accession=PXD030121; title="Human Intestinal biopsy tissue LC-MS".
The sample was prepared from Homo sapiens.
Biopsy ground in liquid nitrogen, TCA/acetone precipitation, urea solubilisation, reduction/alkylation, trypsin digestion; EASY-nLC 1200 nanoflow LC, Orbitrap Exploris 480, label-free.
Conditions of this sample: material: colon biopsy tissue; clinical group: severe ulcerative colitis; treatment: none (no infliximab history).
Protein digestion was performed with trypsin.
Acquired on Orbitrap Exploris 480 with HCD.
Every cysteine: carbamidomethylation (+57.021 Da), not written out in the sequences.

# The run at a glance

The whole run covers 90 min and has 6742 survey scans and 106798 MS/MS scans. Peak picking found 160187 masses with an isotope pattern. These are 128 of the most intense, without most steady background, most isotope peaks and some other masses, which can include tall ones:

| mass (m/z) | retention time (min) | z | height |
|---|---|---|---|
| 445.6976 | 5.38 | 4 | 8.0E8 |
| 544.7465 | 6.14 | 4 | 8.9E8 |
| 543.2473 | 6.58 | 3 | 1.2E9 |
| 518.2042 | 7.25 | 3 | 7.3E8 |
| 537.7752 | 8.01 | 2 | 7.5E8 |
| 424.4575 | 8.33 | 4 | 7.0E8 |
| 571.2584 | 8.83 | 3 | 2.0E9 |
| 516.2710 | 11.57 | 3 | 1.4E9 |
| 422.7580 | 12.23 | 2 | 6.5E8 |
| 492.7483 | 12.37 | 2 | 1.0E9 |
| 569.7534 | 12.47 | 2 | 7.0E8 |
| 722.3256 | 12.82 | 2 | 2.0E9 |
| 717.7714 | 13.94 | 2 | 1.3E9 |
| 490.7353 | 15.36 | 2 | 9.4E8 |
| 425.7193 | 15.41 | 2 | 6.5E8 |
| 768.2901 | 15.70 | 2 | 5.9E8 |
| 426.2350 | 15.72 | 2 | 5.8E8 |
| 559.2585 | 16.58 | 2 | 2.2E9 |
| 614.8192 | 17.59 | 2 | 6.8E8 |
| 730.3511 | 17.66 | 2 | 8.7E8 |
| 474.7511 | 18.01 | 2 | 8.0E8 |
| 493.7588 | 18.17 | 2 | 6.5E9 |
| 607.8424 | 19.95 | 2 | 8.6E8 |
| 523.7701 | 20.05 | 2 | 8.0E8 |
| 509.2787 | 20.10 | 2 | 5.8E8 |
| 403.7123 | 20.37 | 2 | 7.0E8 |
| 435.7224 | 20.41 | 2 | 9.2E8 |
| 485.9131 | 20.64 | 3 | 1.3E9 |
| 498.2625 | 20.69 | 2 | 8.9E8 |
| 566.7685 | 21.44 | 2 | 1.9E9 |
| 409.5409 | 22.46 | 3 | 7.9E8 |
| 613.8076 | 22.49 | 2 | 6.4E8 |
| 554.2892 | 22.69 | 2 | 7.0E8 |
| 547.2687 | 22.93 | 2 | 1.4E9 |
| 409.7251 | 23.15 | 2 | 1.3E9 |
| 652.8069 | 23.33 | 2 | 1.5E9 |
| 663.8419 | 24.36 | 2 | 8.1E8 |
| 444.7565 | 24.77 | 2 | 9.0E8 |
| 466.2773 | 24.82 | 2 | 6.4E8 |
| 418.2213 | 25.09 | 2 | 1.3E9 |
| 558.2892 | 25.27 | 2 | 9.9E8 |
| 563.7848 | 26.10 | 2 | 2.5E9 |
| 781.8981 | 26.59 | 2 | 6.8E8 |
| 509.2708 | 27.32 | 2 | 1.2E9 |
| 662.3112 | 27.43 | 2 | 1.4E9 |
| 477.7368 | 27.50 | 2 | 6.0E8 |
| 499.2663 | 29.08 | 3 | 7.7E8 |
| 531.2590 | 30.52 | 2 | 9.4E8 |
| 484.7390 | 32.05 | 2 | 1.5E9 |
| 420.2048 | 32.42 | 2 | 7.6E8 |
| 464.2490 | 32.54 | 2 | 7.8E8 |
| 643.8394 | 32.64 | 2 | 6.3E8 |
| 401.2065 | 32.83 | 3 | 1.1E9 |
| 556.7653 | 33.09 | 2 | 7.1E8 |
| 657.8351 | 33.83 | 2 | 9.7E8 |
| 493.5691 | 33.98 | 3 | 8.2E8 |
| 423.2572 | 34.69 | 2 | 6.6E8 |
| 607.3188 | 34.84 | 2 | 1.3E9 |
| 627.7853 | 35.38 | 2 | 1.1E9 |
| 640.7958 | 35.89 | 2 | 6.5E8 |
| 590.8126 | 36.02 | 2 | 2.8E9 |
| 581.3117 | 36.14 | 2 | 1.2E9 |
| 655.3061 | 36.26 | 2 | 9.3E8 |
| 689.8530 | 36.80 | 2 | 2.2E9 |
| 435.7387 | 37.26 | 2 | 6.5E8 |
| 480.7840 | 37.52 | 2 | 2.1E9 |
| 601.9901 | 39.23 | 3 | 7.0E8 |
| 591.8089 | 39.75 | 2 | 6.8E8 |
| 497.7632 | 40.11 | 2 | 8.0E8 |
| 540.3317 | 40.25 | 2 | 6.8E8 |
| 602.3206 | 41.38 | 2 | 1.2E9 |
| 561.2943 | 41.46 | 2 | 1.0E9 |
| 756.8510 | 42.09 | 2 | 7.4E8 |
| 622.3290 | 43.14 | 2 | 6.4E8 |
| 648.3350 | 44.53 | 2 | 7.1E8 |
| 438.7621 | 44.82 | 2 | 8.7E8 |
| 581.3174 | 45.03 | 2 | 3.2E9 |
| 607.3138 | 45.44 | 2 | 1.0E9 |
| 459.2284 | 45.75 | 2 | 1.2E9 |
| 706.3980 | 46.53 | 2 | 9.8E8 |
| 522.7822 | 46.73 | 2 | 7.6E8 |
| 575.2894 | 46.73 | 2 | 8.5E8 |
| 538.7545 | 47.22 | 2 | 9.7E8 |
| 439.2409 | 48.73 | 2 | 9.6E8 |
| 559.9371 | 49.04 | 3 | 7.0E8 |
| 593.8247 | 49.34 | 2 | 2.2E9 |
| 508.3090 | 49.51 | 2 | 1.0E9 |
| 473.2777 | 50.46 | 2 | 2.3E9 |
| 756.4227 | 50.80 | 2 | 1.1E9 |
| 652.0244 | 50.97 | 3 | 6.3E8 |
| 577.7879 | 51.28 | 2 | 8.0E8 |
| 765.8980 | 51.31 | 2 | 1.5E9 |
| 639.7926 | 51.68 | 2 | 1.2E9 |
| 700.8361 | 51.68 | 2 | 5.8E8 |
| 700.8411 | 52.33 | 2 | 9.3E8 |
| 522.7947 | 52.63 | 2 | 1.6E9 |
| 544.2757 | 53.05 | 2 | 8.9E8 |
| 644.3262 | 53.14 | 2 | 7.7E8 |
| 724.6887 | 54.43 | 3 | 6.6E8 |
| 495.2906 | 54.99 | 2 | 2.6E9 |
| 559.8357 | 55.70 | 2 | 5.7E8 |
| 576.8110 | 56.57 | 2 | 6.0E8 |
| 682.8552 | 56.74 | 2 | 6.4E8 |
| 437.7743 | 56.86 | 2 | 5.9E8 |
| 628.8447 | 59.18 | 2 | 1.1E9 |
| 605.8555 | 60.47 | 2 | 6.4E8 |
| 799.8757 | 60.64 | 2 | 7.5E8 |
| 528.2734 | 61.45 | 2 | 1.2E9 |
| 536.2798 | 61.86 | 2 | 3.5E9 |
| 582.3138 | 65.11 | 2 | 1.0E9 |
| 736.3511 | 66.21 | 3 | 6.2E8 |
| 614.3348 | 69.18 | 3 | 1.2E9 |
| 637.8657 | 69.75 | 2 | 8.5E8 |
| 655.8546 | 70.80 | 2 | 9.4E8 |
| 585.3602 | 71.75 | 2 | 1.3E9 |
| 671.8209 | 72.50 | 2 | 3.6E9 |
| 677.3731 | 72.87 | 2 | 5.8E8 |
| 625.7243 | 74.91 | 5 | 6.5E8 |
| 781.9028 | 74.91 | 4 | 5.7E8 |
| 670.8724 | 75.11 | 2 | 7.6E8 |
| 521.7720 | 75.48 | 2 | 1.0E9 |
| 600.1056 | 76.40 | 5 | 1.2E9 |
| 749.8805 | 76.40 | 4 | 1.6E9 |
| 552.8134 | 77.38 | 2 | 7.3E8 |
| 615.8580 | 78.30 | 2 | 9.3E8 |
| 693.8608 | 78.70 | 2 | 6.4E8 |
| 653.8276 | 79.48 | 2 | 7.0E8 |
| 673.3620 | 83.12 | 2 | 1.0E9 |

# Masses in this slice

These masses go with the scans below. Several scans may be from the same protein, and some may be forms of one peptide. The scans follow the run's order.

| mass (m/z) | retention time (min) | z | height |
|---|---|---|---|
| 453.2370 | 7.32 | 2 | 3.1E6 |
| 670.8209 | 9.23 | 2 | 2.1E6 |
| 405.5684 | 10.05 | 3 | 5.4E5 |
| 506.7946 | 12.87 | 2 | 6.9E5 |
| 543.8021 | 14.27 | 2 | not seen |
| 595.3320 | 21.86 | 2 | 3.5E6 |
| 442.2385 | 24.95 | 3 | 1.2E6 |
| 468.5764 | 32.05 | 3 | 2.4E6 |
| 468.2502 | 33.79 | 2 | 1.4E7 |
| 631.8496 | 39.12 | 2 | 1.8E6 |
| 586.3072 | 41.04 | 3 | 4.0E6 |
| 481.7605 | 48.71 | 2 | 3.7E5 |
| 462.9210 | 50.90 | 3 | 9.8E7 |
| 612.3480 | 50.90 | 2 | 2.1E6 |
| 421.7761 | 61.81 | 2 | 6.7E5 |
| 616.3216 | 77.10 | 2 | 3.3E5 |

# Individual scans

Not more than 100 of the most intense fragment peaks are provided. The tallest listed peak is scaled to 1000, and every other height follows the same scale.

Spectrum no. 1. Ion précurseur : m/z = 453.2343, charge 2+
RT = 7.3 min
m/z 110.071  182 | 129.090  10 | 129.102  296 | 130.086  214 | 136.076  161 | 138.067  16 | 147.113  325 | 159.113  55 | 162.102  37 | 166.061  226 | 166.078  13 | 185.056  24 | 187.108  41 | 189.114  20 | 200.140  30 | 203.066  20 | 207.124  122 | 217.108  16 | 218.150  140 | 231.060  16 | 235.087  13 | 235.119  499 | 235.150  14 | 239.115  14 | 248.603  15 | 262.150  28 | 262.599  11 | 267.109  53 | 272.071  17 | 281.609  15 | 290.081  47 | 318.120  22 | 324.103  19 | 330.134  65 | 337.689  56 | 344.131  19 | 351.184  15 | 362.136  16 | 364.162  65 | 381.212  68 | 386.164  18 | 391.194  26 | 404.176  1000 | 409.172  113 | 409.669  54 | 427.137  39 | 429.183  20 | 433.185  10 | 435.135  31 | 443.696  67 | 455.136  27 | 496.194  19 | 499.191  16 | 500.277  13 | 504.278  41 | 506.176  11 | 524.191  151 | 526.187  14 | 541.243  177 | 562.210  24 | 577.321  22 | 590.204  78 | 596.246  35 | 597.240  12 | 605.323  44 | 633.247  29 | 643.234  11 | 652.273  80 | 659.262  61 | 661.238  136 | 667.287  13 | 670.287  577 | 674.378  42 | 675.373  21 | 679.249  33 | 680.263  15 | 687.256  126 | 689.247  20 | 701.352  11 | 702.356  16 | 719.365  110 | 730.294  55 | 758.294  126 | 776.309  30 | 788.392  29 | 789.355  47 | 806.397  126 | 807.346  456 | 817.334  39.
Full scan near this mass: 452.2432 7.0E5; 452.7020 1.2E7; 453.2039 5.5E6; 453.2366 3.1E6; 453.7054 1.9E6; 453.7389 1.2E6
Rank 1: VSNTLESR
Probability: 90%
Protein: V-type proton ATPase subunit E 1 (ATP6V1E1, P36543) (or a close relative)
Matched peaks:
806.397  y7
719.365  y6
159.113  a2
605.323  y5
187.108  b2
504.278  y4
788.392  y7-H2O
262.150  y2
391.194  y3
351.184  y6-H2O^2+
701.352  y6-H2O

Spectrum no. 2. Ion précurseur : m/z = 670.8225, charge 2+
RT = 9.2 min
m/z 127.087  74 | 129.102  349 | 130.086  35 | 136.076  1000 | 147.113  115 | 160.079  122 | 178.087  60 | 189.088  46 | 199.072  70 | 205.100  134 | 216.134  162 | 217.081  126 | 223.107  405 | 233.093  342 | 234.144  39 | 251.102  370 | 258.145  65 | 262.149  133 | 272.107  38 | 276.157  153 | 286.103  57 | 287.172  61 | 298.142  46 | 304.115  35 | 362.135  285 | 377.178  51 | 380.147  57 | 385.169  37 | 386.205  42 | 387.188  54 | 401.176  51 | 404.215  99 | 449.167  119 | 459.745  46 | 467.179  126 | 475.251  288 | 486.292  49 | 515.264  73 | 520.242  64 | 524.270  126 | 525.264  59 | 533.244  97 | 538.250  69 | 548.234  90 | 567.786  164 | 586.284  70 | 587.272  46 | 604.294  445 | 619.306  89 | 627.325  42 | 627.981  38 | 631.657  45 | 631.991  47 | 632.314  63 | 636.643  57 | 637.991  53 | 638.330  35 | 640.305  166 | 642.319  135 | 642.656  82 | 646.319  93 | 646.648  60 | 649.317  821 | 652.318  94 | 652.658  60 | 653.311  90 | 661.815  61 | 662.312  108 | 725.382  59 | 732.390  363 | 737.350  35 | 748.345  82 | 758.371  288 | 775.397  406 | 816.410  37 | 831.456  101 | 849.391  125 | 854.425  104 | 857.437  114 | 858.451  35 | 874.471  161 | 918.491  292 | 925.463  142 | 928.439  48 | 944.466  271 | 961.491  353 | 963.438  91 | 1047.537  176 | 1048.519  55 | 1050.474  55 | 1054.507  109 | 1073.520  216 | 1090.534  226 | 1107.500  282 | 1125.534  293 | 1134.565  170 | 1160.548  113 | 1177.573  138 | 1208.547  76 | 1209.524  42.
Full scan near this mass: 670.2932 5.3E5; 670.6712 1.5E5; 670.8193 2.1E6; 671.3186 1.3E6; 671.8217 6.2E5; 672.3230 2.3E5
Rank 1: YSESVK[Carbamyl]EAQEK
Probability: 90%
Protein: Tropomyosin beta chain (TPM2, P07951)
Matched peaks:
136.076  imm. Y
604.294  y5
775.397  y6
223.107  a2
251.102  b2
961.491  y8
129.102  y1-H2O
233.093  b2-H2O
758.371  y6-NH3
475.251  y4
362.135  b3-H2O
944.466  y8-NH3
1090.534  y9
1073.520  y9-NH3
874.471  y7
276.157  y2
1177.573  y10
467.179  b4
217.081  int(SE)
449.167  b4-H2O
147.113  y1
857.437  y7-NH3
1160.548  y10-NH3
662.312  precursor-NH3^2+
404.215  y3
533.244  b9^2+
548.234  b5-H2O
199.072  int(SE-H2O)
586.284  y5-H2O
258.145  y2-H2O
661.815  precursor-H2O^2+
380.147  b3
286.103  int(SES-H2O)
387.188  y3-NH3
189.088  int(SE-CO)
587.272  y5-NH3
386.205  y3-H2O
304.115  int(SES)
737.350  b6
130.086  y1-NH3

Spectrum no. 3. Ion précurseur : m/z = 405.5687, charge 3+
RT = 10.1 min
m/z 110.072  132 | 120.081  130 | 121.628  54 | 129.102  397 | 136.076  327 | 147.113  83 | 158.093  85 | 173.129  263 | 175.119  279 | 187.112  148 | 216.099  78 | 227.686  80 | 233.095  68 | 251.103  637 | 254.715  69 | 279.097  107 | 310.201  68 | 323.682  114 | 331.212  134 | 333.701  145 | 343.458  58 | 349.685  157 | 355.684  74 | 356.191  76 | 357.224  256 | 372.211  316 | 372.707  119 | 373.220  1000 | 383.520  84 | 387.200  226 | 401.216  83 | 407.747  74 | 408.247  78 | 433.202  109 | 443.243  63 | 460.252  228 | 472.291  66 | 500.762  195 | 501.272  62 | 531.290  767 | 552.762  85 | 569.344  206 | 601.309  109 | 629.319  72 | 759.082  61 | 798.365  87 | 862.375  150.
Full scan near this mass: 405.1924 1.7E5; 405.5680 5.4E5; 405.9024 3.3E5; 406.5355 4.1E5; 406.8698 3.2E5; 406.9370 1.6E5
Rank 1: KKYEPPVPTR
Probability: 99%
Protein: 26S proteasome regulatory subunit 4 (PSMC1, P62191)
Matched peaks:
373.220  y3
531.290  b4-H2O
129.102  b2^2+
136.076  imm. Y
372.211  b6^2+
175.119  y1
569.344  y5
187.112  y3^2+
333.701  y6^2+
323.682  b5^2+
158.093  y1-NH3
356.191  y3-NH3
472.291  y4

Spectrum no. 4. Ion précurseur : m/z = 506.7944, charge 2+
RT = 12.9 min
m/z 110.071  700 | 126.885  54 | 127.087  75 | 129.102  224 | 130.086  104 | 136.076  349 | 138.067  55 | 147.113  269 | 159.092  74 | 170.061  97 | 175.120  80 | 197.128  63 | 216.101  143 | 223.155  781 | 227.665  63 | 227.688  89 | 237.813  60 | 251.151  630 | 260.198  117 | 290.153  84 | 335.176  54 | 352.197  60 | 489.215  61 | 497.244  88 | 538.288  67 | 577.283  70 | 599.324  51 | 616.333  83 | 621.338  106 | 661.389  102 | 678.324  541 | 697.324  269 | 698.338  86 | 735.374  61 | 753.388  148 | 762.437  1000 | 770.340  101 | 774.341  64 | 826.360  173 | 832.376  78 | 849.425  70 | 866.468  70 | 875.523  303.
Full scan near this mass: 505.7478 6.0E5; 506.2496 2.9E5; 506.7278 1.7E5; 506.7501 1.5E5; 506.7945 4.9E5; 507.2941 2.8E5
Rank 1: HITSVTNLK
Probability: 99%
Protein: NLR family CARD domain-containing protein 4 (NLRC4, Q9NPP4)
Matched peaks:
762.437  y7
223.155  a2
110.071  imm. H
251.151  b2
875.523  y8
147.113  y1
129.102  y1-H2O
753.388  b7
260.198  y2
621.338  b6-H2O
130.086  y1-NH3
661.389  y6
866.468  b8
735.374  b7-H2O
352.197  b3

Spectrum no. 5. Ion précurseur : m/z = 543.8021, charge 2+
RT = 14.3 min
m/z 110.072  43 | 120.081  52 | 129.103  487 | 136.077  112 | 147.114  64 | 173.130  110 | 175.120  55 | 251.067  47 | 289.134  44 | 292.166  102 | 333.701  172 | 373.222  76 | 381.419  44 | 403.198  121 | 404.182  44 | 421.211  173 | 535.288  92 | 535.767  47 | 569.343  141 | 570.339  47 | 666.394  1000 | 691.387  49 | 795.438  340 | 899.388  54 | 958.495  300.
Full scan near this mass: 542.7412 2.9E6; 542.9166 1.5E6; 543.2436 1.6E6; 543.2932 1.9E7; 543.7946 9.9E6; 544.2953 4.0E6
Relative to scan 3, the neutral mass is about 128.09 Da lighter. Recurring here: scan 3's y1, y3, y5 and y6^2+.
Rank 1: KYEPPVPTR
Probability: 99%
Protein: 26S proteasome regulatory subunit 4 (PSMC1, P62191)
Matched peaks:
666.394  y6
795.438  y7
958.495  y8
421.211  b3
333.701  y6^2+
569.343  y5
403.198  b3-H2O
136.077  imm. Y
292.166  b2
535.288  precursor-NH3^2+
373.222  y3
175.120  y1
404.182  b3-NH3

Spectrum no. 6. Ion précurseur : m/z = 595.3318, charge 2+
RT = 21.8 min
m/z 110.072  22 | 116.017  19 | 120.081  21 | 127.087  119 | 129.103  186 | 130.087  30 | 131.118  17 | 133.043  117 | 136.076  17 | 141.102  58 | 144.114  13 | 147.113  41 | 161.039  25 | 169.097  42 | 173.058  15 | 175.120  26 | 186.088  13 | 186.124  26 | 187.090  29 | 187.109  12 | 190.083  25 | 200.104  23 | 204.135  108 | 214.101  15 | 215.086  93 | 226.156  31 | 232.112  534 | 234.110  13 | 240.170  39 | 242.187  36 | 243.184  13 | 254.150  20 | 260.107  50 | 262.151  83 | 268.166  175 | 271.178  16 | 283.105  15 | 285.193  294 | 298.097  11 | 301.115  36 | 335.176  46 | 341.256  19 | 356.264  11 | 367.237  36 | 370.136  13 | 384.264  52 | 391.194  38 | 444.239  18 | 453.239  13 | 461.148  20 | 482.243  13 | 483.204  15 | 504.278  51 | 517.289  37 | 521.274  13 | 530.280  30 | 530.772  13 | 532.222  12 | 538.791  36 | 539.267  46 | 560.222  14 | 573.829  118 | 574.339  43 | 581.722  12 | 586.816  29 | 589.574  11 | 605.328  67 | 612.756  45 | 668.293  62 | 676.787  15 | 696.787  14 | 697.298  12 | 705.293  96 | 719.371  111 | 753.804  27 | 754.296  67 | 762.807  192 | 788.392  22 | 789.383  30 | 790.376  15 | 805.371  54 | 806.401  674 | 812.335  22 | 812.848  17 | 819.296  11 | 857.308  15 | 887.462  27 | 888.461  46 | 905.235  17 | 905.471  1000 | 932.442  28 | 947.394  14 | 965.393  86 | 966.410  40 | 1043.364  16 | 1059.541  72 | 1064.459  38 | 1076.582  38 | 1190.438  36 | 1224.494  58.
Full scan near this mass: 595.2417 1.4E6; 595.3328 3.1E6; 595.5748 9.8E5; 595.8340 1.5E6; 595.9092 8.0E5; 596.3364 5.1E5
Against scan 1, this peptide measures about 284.20 Da heavier. Shared peaks include scan 1's y2, y3, y4, y5, y6 and y7.
Rank 1: IK[Carbamyl]VSNTLESR
Probability: 90%
Protein: V-type proton ATPase subunit E 1 (ATP6V1E1, P36543) (or a close relative)
Matched peaks:
905.471  y8
806.401  y7
285.193  b2
268.166  b2-NH3
719.371  y6
262.151  y2
1059.541  y9-NH3
605.328  y5
384.264  b3
504.278  y4
169.097  int(VS-H2O)
1076.582  y9
391.194  y3
538.791  y9^2+
367.237  b3-NH3
789.383  y7-NH3
530.280  y9-NH3^2+
586.816  precursor-NH3^2+
887.462  y8-H2O
175.120  y1
788.392  y7-H2O
444.239  y8-H2O^2+
271.178  int(K[Carbamyl]V)
243.184  int(K[Carbamyl]V-CO)
453.239  y8^2+
187.109  int(VS)
356.264  a3

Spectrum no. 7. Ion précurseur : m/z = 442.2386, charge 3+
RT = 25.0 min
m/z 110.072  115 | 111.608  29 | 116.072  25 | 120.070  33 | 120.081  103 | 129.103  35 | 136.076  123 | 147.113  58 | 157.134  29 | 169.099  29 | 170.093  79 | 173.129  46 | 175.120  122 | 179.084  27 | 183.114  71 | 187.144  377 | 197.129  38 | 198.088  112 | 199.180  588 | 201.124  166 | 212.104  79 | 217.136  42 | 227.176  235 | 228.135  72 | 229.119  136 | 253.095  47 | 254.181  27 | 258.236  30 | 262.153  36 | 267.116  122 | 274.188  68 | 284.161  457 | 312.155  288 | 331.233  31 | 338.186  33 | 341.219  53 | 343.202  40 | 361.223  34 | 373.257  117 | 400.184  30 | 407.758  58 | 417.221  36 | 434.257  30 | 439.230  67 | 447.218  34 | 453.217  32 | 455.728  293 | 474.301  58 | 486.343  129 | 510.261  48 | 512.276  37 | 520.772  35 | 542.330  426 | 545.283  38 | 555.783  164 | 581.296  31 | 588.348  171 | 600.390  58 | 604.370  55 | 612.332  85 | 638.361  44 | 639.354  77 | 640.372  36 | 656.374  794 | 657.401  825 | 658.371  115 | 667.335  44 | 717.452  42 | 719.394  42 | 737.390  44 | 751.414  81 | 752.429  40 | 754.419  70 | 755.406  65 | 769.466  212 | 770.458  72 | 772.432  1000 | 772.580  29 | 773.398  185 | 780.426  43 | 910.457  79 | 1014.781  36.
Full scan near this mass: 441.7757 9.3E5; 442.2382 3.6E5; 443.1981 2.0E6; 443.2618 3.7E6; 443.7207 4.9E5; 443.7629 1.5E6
Rank 1: TLSIHDLQNQR
Probability: 99%
Protein: NLR family CARD domain-containing protein 4 (NLRC4, Q9NPP4)
Matched peaks:
284.161  b3-H2O
187.144  a2
455.728  y7^2+
773.398  y6
555.783  y9^2+
175.120  y1
110.072  imm. H
658.371  y5
612.332  y10^2+
910.457  y7
639.354  a6
667.335  b6
780.426  b7
752.429  a7
197.129  b2-H2O
545.283  y4
512.276  y8^2+
417.221  y3
447.218  y7-NH3^2+
338.186  int(SIH)

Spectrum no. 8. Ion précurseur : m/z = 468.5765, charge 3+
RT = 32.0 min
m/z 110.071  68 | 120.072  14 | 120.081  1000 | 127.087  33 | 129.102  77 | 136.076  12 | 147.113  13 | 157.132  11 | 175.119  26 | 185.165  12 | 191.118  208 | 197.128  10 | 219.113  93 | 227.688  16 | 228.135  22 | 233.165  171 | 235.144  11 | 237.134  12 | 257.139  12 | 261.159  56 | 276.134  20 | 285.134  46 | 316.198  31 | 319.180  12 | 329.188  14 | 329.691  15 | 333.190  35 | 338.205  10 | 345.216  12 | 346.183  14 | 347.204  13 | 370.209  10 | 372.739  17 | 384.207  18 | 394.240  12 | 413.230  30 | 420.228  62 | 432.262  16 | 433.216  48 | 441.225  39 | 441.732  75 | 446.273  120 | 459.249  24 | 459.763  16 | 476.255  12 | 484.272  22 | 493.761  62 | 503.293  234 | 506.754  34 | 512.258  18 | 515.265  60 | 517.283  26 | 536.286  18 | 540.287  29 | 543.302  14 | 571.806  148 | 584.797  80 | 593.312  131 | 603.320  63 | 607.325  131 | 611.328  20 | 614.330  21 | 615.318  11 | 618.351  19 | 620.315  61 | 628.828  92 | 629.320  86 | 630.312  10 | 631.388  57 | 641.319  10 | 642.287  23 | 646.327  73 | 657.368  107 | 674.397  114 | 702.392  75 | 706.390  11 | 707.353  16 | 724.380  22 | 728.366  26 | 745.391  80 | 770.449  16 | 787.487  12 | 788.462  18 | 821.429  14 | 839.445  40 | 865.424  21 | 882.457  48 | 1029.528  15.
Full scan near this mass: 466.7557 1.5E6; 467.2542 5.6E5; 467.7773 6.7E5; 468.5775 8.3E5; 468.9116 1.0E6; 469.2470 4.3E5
Rank 1: FAGVFHVEK[Carbamyl]NGR
Probability: 90%
Protein: CD44 antigen (CD44, P16070)
Matched peaks:
120.081  imm. F
191.118  a2
593.312  y10^2+
219.113  b2
628.828  y11^2+
745.391  y6
584.797  y10-NH3^2+
441.732  y7^2+
646.327  y5
110.071  imm. H
620.315  y11-NH3^2+
515.265  y8^2+
433.216  y7-NH3^2+
882.457  y7
285.134  int(FH)
441.225  int(GVFH)
506.754  y8-NH3^2+
728.366  y6-NH3
175.119  y1
517.283  y4
228.135  int(AGV)
865.424  y7-NH3
276.134  b3
384.207  int(VFH)
1029.528  y8
346.183  y3
237.134  int(HV)
257.139  int(FH-CO)
641.319  b6-H2O

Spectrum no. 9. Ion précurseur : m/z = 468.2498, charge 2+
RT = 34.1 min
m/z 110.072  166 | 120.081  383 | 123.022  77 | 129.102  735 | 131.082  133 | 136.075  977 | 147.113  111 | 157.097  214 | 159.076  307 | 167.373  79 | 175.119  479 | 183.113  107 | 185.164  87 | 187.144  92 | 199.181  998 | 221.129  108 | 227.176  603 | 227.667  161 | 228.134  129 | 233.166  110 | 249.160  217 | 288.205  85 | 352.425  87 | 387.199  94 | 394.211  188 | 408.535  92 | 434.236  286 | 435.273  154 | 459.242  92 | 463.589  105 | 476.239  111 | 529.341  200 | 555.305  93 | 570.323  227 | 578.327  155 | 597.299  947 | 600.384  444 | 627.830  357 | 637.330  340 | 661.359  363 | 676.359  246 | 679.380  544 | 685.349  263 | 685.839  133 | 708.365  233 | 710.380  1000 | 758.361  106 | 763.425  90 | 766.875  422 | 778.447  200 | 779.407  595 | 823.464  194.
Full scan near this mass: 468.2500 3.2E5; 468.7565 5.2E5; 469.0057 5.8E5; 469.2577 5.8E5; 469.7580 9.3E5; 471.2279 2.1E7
Rank 1: GVAASDFIR
Probability: 99%
Protein: NLR family CARD domain-containing protein 4 (NLRC4, Q9NPP4)
Matched peaks:
129.102  a2
779.407  y7
175.119  y1
120.081  imm. F
637.330  y5
708.365  y6
157.097  b2
435.273  y3
228.134  b3
459.242  precursor-H2O^2+
288.205  y2

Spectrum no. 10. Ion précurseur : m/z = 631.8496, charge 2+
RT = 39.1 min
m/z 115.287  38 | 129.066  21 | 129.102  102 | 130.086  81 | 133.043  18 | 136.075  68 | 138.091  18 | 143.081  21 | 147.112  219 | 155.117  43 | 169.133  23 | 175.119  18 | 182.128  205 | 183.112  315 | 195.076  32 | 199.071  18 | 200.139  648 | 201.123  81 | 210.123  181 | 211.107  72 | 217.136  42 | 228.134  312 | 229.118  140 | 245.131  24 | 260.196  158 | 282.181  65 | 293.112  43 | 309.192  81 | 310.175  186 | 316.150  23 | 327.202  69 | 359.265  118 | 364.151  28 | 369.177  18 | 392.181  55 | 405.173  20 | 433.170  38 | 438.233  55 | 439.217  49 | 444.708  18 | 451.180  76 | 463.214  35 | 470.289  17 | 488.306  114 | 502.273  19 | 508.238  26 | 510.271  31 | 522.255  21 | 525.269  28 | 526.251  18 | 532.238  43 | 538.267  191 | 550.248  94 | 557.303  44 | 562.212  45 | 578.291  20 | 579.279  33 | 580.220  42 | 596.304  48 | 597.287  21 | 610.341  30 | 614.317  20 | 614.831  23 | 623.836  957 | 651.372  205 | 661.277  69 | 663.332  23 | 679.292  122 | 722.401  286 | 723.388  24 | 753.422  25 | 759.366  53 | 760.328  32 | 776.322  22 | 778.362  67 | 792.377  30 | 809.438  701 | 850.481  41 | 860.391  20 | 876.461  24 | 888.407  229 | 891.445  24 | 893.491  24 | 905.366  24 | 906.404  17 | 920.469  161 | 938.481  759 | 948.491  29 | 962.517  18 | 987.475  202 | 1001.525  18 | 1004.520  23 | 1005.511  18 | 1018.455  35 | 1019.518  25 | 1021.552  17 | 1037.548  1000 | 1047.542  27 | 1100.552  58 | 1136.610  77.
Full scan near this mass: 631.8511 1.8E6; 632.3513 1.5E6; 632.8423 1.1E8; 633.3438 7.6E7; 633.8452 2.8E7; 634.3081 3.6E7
Rank 1: AAVQK[Carbamyl]AIPMYK
Probability: 40%
Protein: V-type proton ATPase subunit E 1 (ATP6V1E1, P36543), if the peptide is right
Matched peaks:
147.112  y1
538.267  y4
310.175  y2
129.102  y1-H2O
130.086  y1-NH3
136.075  imm. Y
876.461  y7-NH3
893.491  y7
1004.520  y8-NH3
143.081  b2
1021.552  y8

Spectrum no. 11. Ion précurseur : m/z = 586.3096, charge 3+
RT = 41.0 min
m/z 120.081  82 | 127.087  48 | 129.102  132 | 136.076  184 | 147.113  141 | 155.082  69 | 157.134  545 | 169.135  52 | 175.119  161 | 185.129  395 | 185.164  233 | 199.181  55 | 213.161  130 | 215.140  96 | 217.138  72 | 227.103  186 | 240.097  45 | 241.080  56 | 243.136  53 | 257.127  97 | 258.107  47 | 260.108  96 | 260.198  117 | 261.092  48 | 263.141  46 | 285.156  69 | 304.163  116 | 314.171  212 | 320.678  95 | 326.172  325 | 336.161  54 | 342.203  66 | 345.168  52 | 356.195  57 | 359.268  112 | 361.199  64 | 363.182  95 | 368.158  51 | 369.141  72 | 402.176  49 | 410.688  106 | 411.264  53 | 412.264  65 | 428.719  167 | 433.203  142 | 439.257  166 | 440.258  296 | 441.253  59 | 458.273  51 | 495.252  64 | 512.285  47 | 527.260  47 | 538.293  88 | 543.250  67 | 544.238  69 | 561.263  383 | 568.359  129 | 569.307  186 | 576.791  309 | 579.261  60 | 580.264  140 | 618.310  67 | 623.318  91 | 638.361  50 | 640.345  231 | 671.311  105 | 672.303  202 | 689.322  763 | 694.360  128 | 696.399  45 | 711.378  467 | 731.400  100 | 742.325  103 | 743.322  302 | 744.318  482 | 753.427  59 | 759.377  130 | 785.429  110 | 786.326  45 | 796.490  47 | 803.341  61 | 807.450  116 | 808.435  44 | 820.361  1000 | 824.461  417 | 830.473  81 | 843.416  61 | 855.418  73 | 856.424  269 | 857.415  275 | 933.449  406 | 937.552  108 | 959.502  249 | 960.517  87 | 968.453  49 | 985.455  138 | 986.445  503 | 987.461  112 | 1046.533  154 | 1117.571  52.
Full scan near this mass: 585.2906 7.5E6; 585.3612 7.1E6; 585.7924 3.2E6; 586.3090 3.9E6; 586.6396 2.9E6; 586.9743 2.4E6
Rank 1: LAQQQAALLMQQEER
Probability: 99%
Protein: Splicing factor 3B subunit 2 (SF3B2, Q13435)
Matched peaks:
820.361  y6
689.322  y5
157.134  a2
711.378  b7
824.461  b8
933.449  y7
185.129  b2
561.263  y4
640.345  b6
672.303  y5-NH3
569.307  b5
175.119  y1
1046.533  y8
433.203  y3
694.360  b7-NH3
304.163  y2
807.450  b8-NH3
937.552  b9
410.688  y6^2+
671.311  y5-H2O
257.127  int(QQ)
260.108  int(MQ)
623.318  b6-NH3
544.238  y4-NH3
543.250  y4-H2O
803.341  y6-NH3
441.253  b4
336.161  y5-H2O^2+
345.168  y5^2+
1117.571  y9
402.176  y6-NH3^2+
258.107  int(QE)
240.097  int(QE-H2O)

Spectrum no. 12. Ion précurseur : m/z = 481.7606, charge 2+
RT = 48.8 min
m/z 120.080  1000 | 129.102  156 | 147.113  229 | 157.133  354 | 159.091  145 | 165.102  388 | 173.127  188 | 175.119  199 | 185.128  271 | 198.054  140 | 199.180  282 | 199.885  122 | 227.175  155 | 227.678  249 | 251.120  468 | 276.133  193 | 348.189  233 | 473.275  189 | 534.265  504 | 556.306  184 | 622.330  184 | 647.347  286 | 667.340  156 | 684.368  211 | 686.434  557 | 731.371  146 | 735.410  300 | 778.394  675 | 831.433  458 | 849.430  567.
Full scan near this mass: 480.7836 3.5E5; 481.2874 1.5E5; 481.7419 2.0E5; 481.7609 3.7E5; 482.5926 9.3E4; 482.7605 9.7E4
Rank 1: IAMLWGSGK
Probability: 99%
Protein: NLR family CARD domain-containing protein 4 (NLRC4, Q9NPP4)
Matched peaks:
778.394  y7
849.430  y8
534.265  y5
831.433  y8-H2O
157.133  a2
647.347  y6
185.128  b2
348.189  y4
147.113  y1
129.102  y1-H2O
159.091  imm. W

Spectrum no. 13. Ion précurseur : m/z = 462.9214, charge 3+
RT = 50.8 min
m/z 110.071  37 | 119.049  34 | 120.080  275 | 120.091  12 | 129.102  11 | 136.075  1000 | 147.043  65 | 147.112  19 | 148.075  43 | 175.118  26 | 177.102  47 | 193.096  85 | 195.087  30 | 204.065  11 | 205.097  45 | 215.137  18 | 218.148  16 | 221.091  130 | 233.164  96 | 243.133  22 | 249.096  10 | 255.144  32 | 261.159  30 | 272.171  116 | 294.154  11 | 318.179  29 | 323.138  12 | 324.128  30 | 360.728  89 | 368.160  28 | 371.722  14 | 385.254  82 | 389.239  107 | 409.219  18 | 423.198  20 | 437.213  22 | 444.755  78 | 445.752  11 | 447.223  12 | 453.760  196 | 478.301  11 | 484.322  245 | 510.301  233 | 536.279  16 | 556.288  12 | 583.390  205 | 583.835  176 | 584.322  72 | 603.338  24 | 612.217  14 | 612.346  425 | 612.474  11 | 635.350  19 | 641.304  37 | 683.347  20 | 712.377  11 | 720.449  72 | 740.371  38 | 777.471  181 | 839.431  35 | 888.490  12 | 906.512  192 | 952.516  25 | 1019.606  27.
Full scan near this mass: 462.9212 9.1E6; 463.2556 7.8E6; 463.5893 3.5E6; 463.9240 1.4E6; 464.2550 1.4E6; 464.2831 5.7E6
Rank 1: YGFIEGHVVIPR
Probability: 99%
Protein: CD44 antigen (CD44, P16070)
Matched peaks:
136.075  imm. Y
612.346  y11^2+
120.080  imm. F
484.322  y4
510.301  y9^2+
583.390  y5
453.760  y8^2+
906.512  y8
777.471  y7
583.835  y10^2+
221.091  b2
272.171  y2
389.239  y7^2+
233.164  int(FI-CO)
360.728  y6^2+
193.096  a2
385.254  y3
444.755  y8-H2O^2+
720.449  y6
177.102  int(GF-CO)
205.097  int(GF)
110.071  imm. H
255.144  y2-NH3
195.087  int(GH)
324.128  int(EGH)
261.159  int(FI)
318.179  int(GFI)
368.160  b3
175.118  y1
603.338  y11-H2O^2+
437.213  int(IEGH)
243.133  int(IE)
423.198  int(EGHV)
215.137  int(IE-CO)
447.223  int(GFIE)
294.154  int(GHV)

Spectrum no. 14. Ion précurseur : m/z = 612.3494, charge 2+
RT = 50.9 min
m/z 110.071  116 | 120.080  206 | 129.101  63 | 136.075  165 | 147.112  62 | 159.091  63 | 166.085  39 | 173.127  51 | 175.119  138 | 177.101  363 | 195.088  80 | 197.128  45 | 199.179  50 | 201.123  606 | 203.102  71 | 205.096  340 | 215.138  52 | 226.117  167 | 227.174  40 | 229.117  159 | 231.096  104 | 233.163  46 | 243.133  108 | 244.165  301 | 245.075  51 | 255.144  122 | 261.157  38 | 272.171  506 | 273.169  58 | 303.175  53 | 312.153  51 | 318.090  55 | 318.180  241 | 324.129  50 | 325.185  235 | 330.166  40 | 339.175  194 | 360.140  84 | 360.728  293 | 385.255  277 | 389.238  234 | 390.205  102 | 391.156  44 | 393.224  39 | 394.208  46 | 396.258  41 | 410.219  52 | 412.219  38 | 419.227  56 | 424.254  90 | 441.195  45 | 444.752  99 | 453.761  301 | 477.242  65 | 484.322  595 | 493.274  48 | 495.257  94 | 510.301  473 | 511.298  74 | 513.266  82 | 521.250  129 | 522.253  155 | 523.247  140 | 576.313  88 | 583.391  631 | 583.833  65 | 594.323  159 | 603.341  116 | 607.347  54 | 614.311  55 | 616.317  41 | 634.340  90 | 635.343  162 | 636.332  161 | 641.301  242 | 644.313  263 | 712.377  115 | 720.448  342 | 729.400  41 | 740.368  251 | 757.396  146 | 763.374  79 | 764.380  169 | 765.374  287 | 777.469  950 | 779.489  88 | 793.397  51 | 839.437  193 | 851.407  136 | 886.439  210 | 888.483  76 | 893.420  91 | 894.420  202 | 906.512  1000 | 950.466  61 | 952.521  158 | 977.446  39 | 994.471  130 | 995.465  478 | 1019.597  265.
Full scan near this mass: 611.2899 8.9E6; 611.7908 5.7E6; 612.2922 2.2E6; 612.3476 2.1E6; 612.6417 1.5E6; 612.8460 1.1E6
Against scan 13, the neutral mass is about 163.06 Da lighter. The two peak together, so the shorter may have broken off the longer in the ion source. Shared peaks include scan 13's y6, y6^2+, y7, y7^2+, y8, y8^2+, y9^2+ and y10^2+. Moved by the same mass: scan 13's b3 to 205.096 (b2 here).
Rank 1: GFIEGHVVIPR
Probability: 99%
Protein: CD44 antigen (CD44, P16070)
Matched peaks:
906.512  y8
777.469  y7
583.391  y5
484.322  y4
272.171  y2
510.301  y9^2+
177.101  a2
720.448  y6
205.096  b2
453.761  y8^2+
360.728  y6^2+
385.255  y3
1019.597  y9
740.368  b7
641.301  b6
318.180  b3
389.238  y7^2+
120.080  imm. F
839.437  b8
952.521  b9
175.119  y1
255.144  y2-NH3
110.071  imm. H
603.341  precursor-H2O^2+
712.377  a7
243.133  int(IE)
444.752  y8-H2O^2+
195.088  int(GH)
583.833  y10^2+
215.138  int(IE-CO)
324.129  int(EGH)
233.163  int(FI-CO)
393.224  int(GHVV)
261.157  int(FI)

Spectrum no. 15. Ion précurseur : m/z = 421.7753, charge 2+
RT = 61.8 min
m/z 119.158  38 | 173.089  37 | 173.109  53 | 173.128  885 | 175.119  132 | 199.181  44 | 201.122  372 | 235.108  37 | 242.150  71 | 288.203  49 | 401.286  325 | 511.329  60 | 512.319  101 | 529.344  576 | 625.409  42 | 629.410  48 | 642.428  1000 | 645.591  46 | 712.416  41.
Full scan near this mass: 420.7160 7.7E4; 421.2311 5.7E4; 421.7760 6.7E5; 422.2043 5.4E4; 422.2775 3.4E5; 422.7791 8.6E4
Rank 1: SLLQILR
Probability: 90%
Protein: Low-density lipoprotein receptor-related protein 10 (LRP10, Q7Z4F1)
Matched peaks:
642.428  y5
173.128  a2
529.344  y4
201.122  b2
401.286  y3
175.119  y1
512.319  y4-NH3
242.150  int(LQ)
288.203  y2

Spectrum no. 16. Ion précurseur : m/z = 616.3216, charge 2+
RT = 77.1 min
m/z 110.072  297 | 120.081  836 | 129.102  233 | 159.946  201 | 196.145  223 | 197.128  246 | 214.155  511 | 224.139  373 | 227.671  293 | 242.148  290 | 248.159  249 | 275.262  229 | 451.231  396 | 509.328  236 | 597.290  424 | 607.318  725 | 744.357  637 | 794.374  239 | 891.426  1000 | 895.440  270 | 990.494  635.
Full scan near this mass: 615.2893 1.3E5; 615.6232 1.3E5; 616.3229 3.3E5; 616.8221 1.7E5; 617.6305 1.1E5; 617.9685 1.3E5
Rank 1: QLVFFDFSTK
Probability: 99%
Protein: NLR family CARD domain-containing protein 4 (NLRC4, Q9NPP4)
Matched peaks:
891.426  y7
120.081  imm. F
607.318  precursor-H2O^2+
744.357  y6
990.494  y8
214.155  a2
597.290  y5
224.139  b2-H2O
242.148  b2
248.159  y2
129.102  y1-H2O

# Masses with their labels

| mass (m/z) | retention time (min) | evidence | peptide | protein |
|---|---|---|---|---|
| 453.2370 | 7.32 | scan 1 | VSNTLESR | ATP6V1E1 (or a close relative) |
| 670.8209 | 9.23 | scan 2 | YSESVK[Carbamyl]EAQEK | TPM2 |
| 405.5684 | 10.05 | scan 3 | KKYEPPVPTR | PSMC1 |
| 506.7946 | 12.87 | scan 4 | HITSVTNLK | NLRC4 |
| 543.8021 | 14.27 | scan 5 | KYEPPVPTR | PSMC1 |
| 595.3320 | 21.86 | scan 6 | IK[Carbamyl]VSNTLESR | ATP6V1E1 (or a close relative) |
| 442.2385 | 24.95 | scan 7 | TLSIHDLQNQR | NLRC4 |
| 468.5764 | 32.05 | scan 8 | FAGVFHVEK[Carbamyl]NGR | CD44 |
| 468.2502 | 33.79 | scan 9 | GVAASDFIR | NLRC4 |
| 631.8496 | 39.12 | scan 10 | AAVQK[Carbamyl]AIPMYK (only a guess) | ATP6V1E1, if the peptide is right |
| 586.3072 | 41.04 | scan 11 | LAQQQAALLMQQEER | SF3B2 |
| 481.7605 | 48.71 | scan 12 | IAMLWGSGK | NLRC4 |
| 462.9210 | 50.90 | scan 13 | YGFIEGHVVIPR | CD44 |
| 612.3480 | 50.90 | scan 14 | GFIEGHVVIPR | CD44 |
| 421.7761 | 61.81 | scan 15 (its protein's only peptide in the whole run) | SLLQILR | LRP10 (rests on one peptide) |
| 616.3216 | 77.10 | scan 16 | QLVFFDFSTK | NLRC4 |

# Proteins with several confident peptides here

- Scans 1 and 6: 2 peptides of V-type proton ATPase subunit E 1 (ATP6V1E1, P36543). These scans cover residues 190-199 of its 226 residues. Each could also come from a close relative. Scan 10 may belong here too.
- Scans 3 and 5: 2 peptides of 26S proteasome regulatory subunit 4 (PSMC1, P62191). These scans cover residues 23-32 of its 440 residues.
- Scans 4, 7, 9, 12 and 16: 5 peptides of NLR family CARD domain-containing protein 4 (NLRC4, Q9NPP4). These scans cover residues 182-190, 380-388, 731-750 and 966-975 of its 1024 residues.
- Scans 8, 13 and 14: 3 peptides of CD44 antigen (CD44, P16070). These scans cover residues 30-41 and 79-90 of its 742 residues.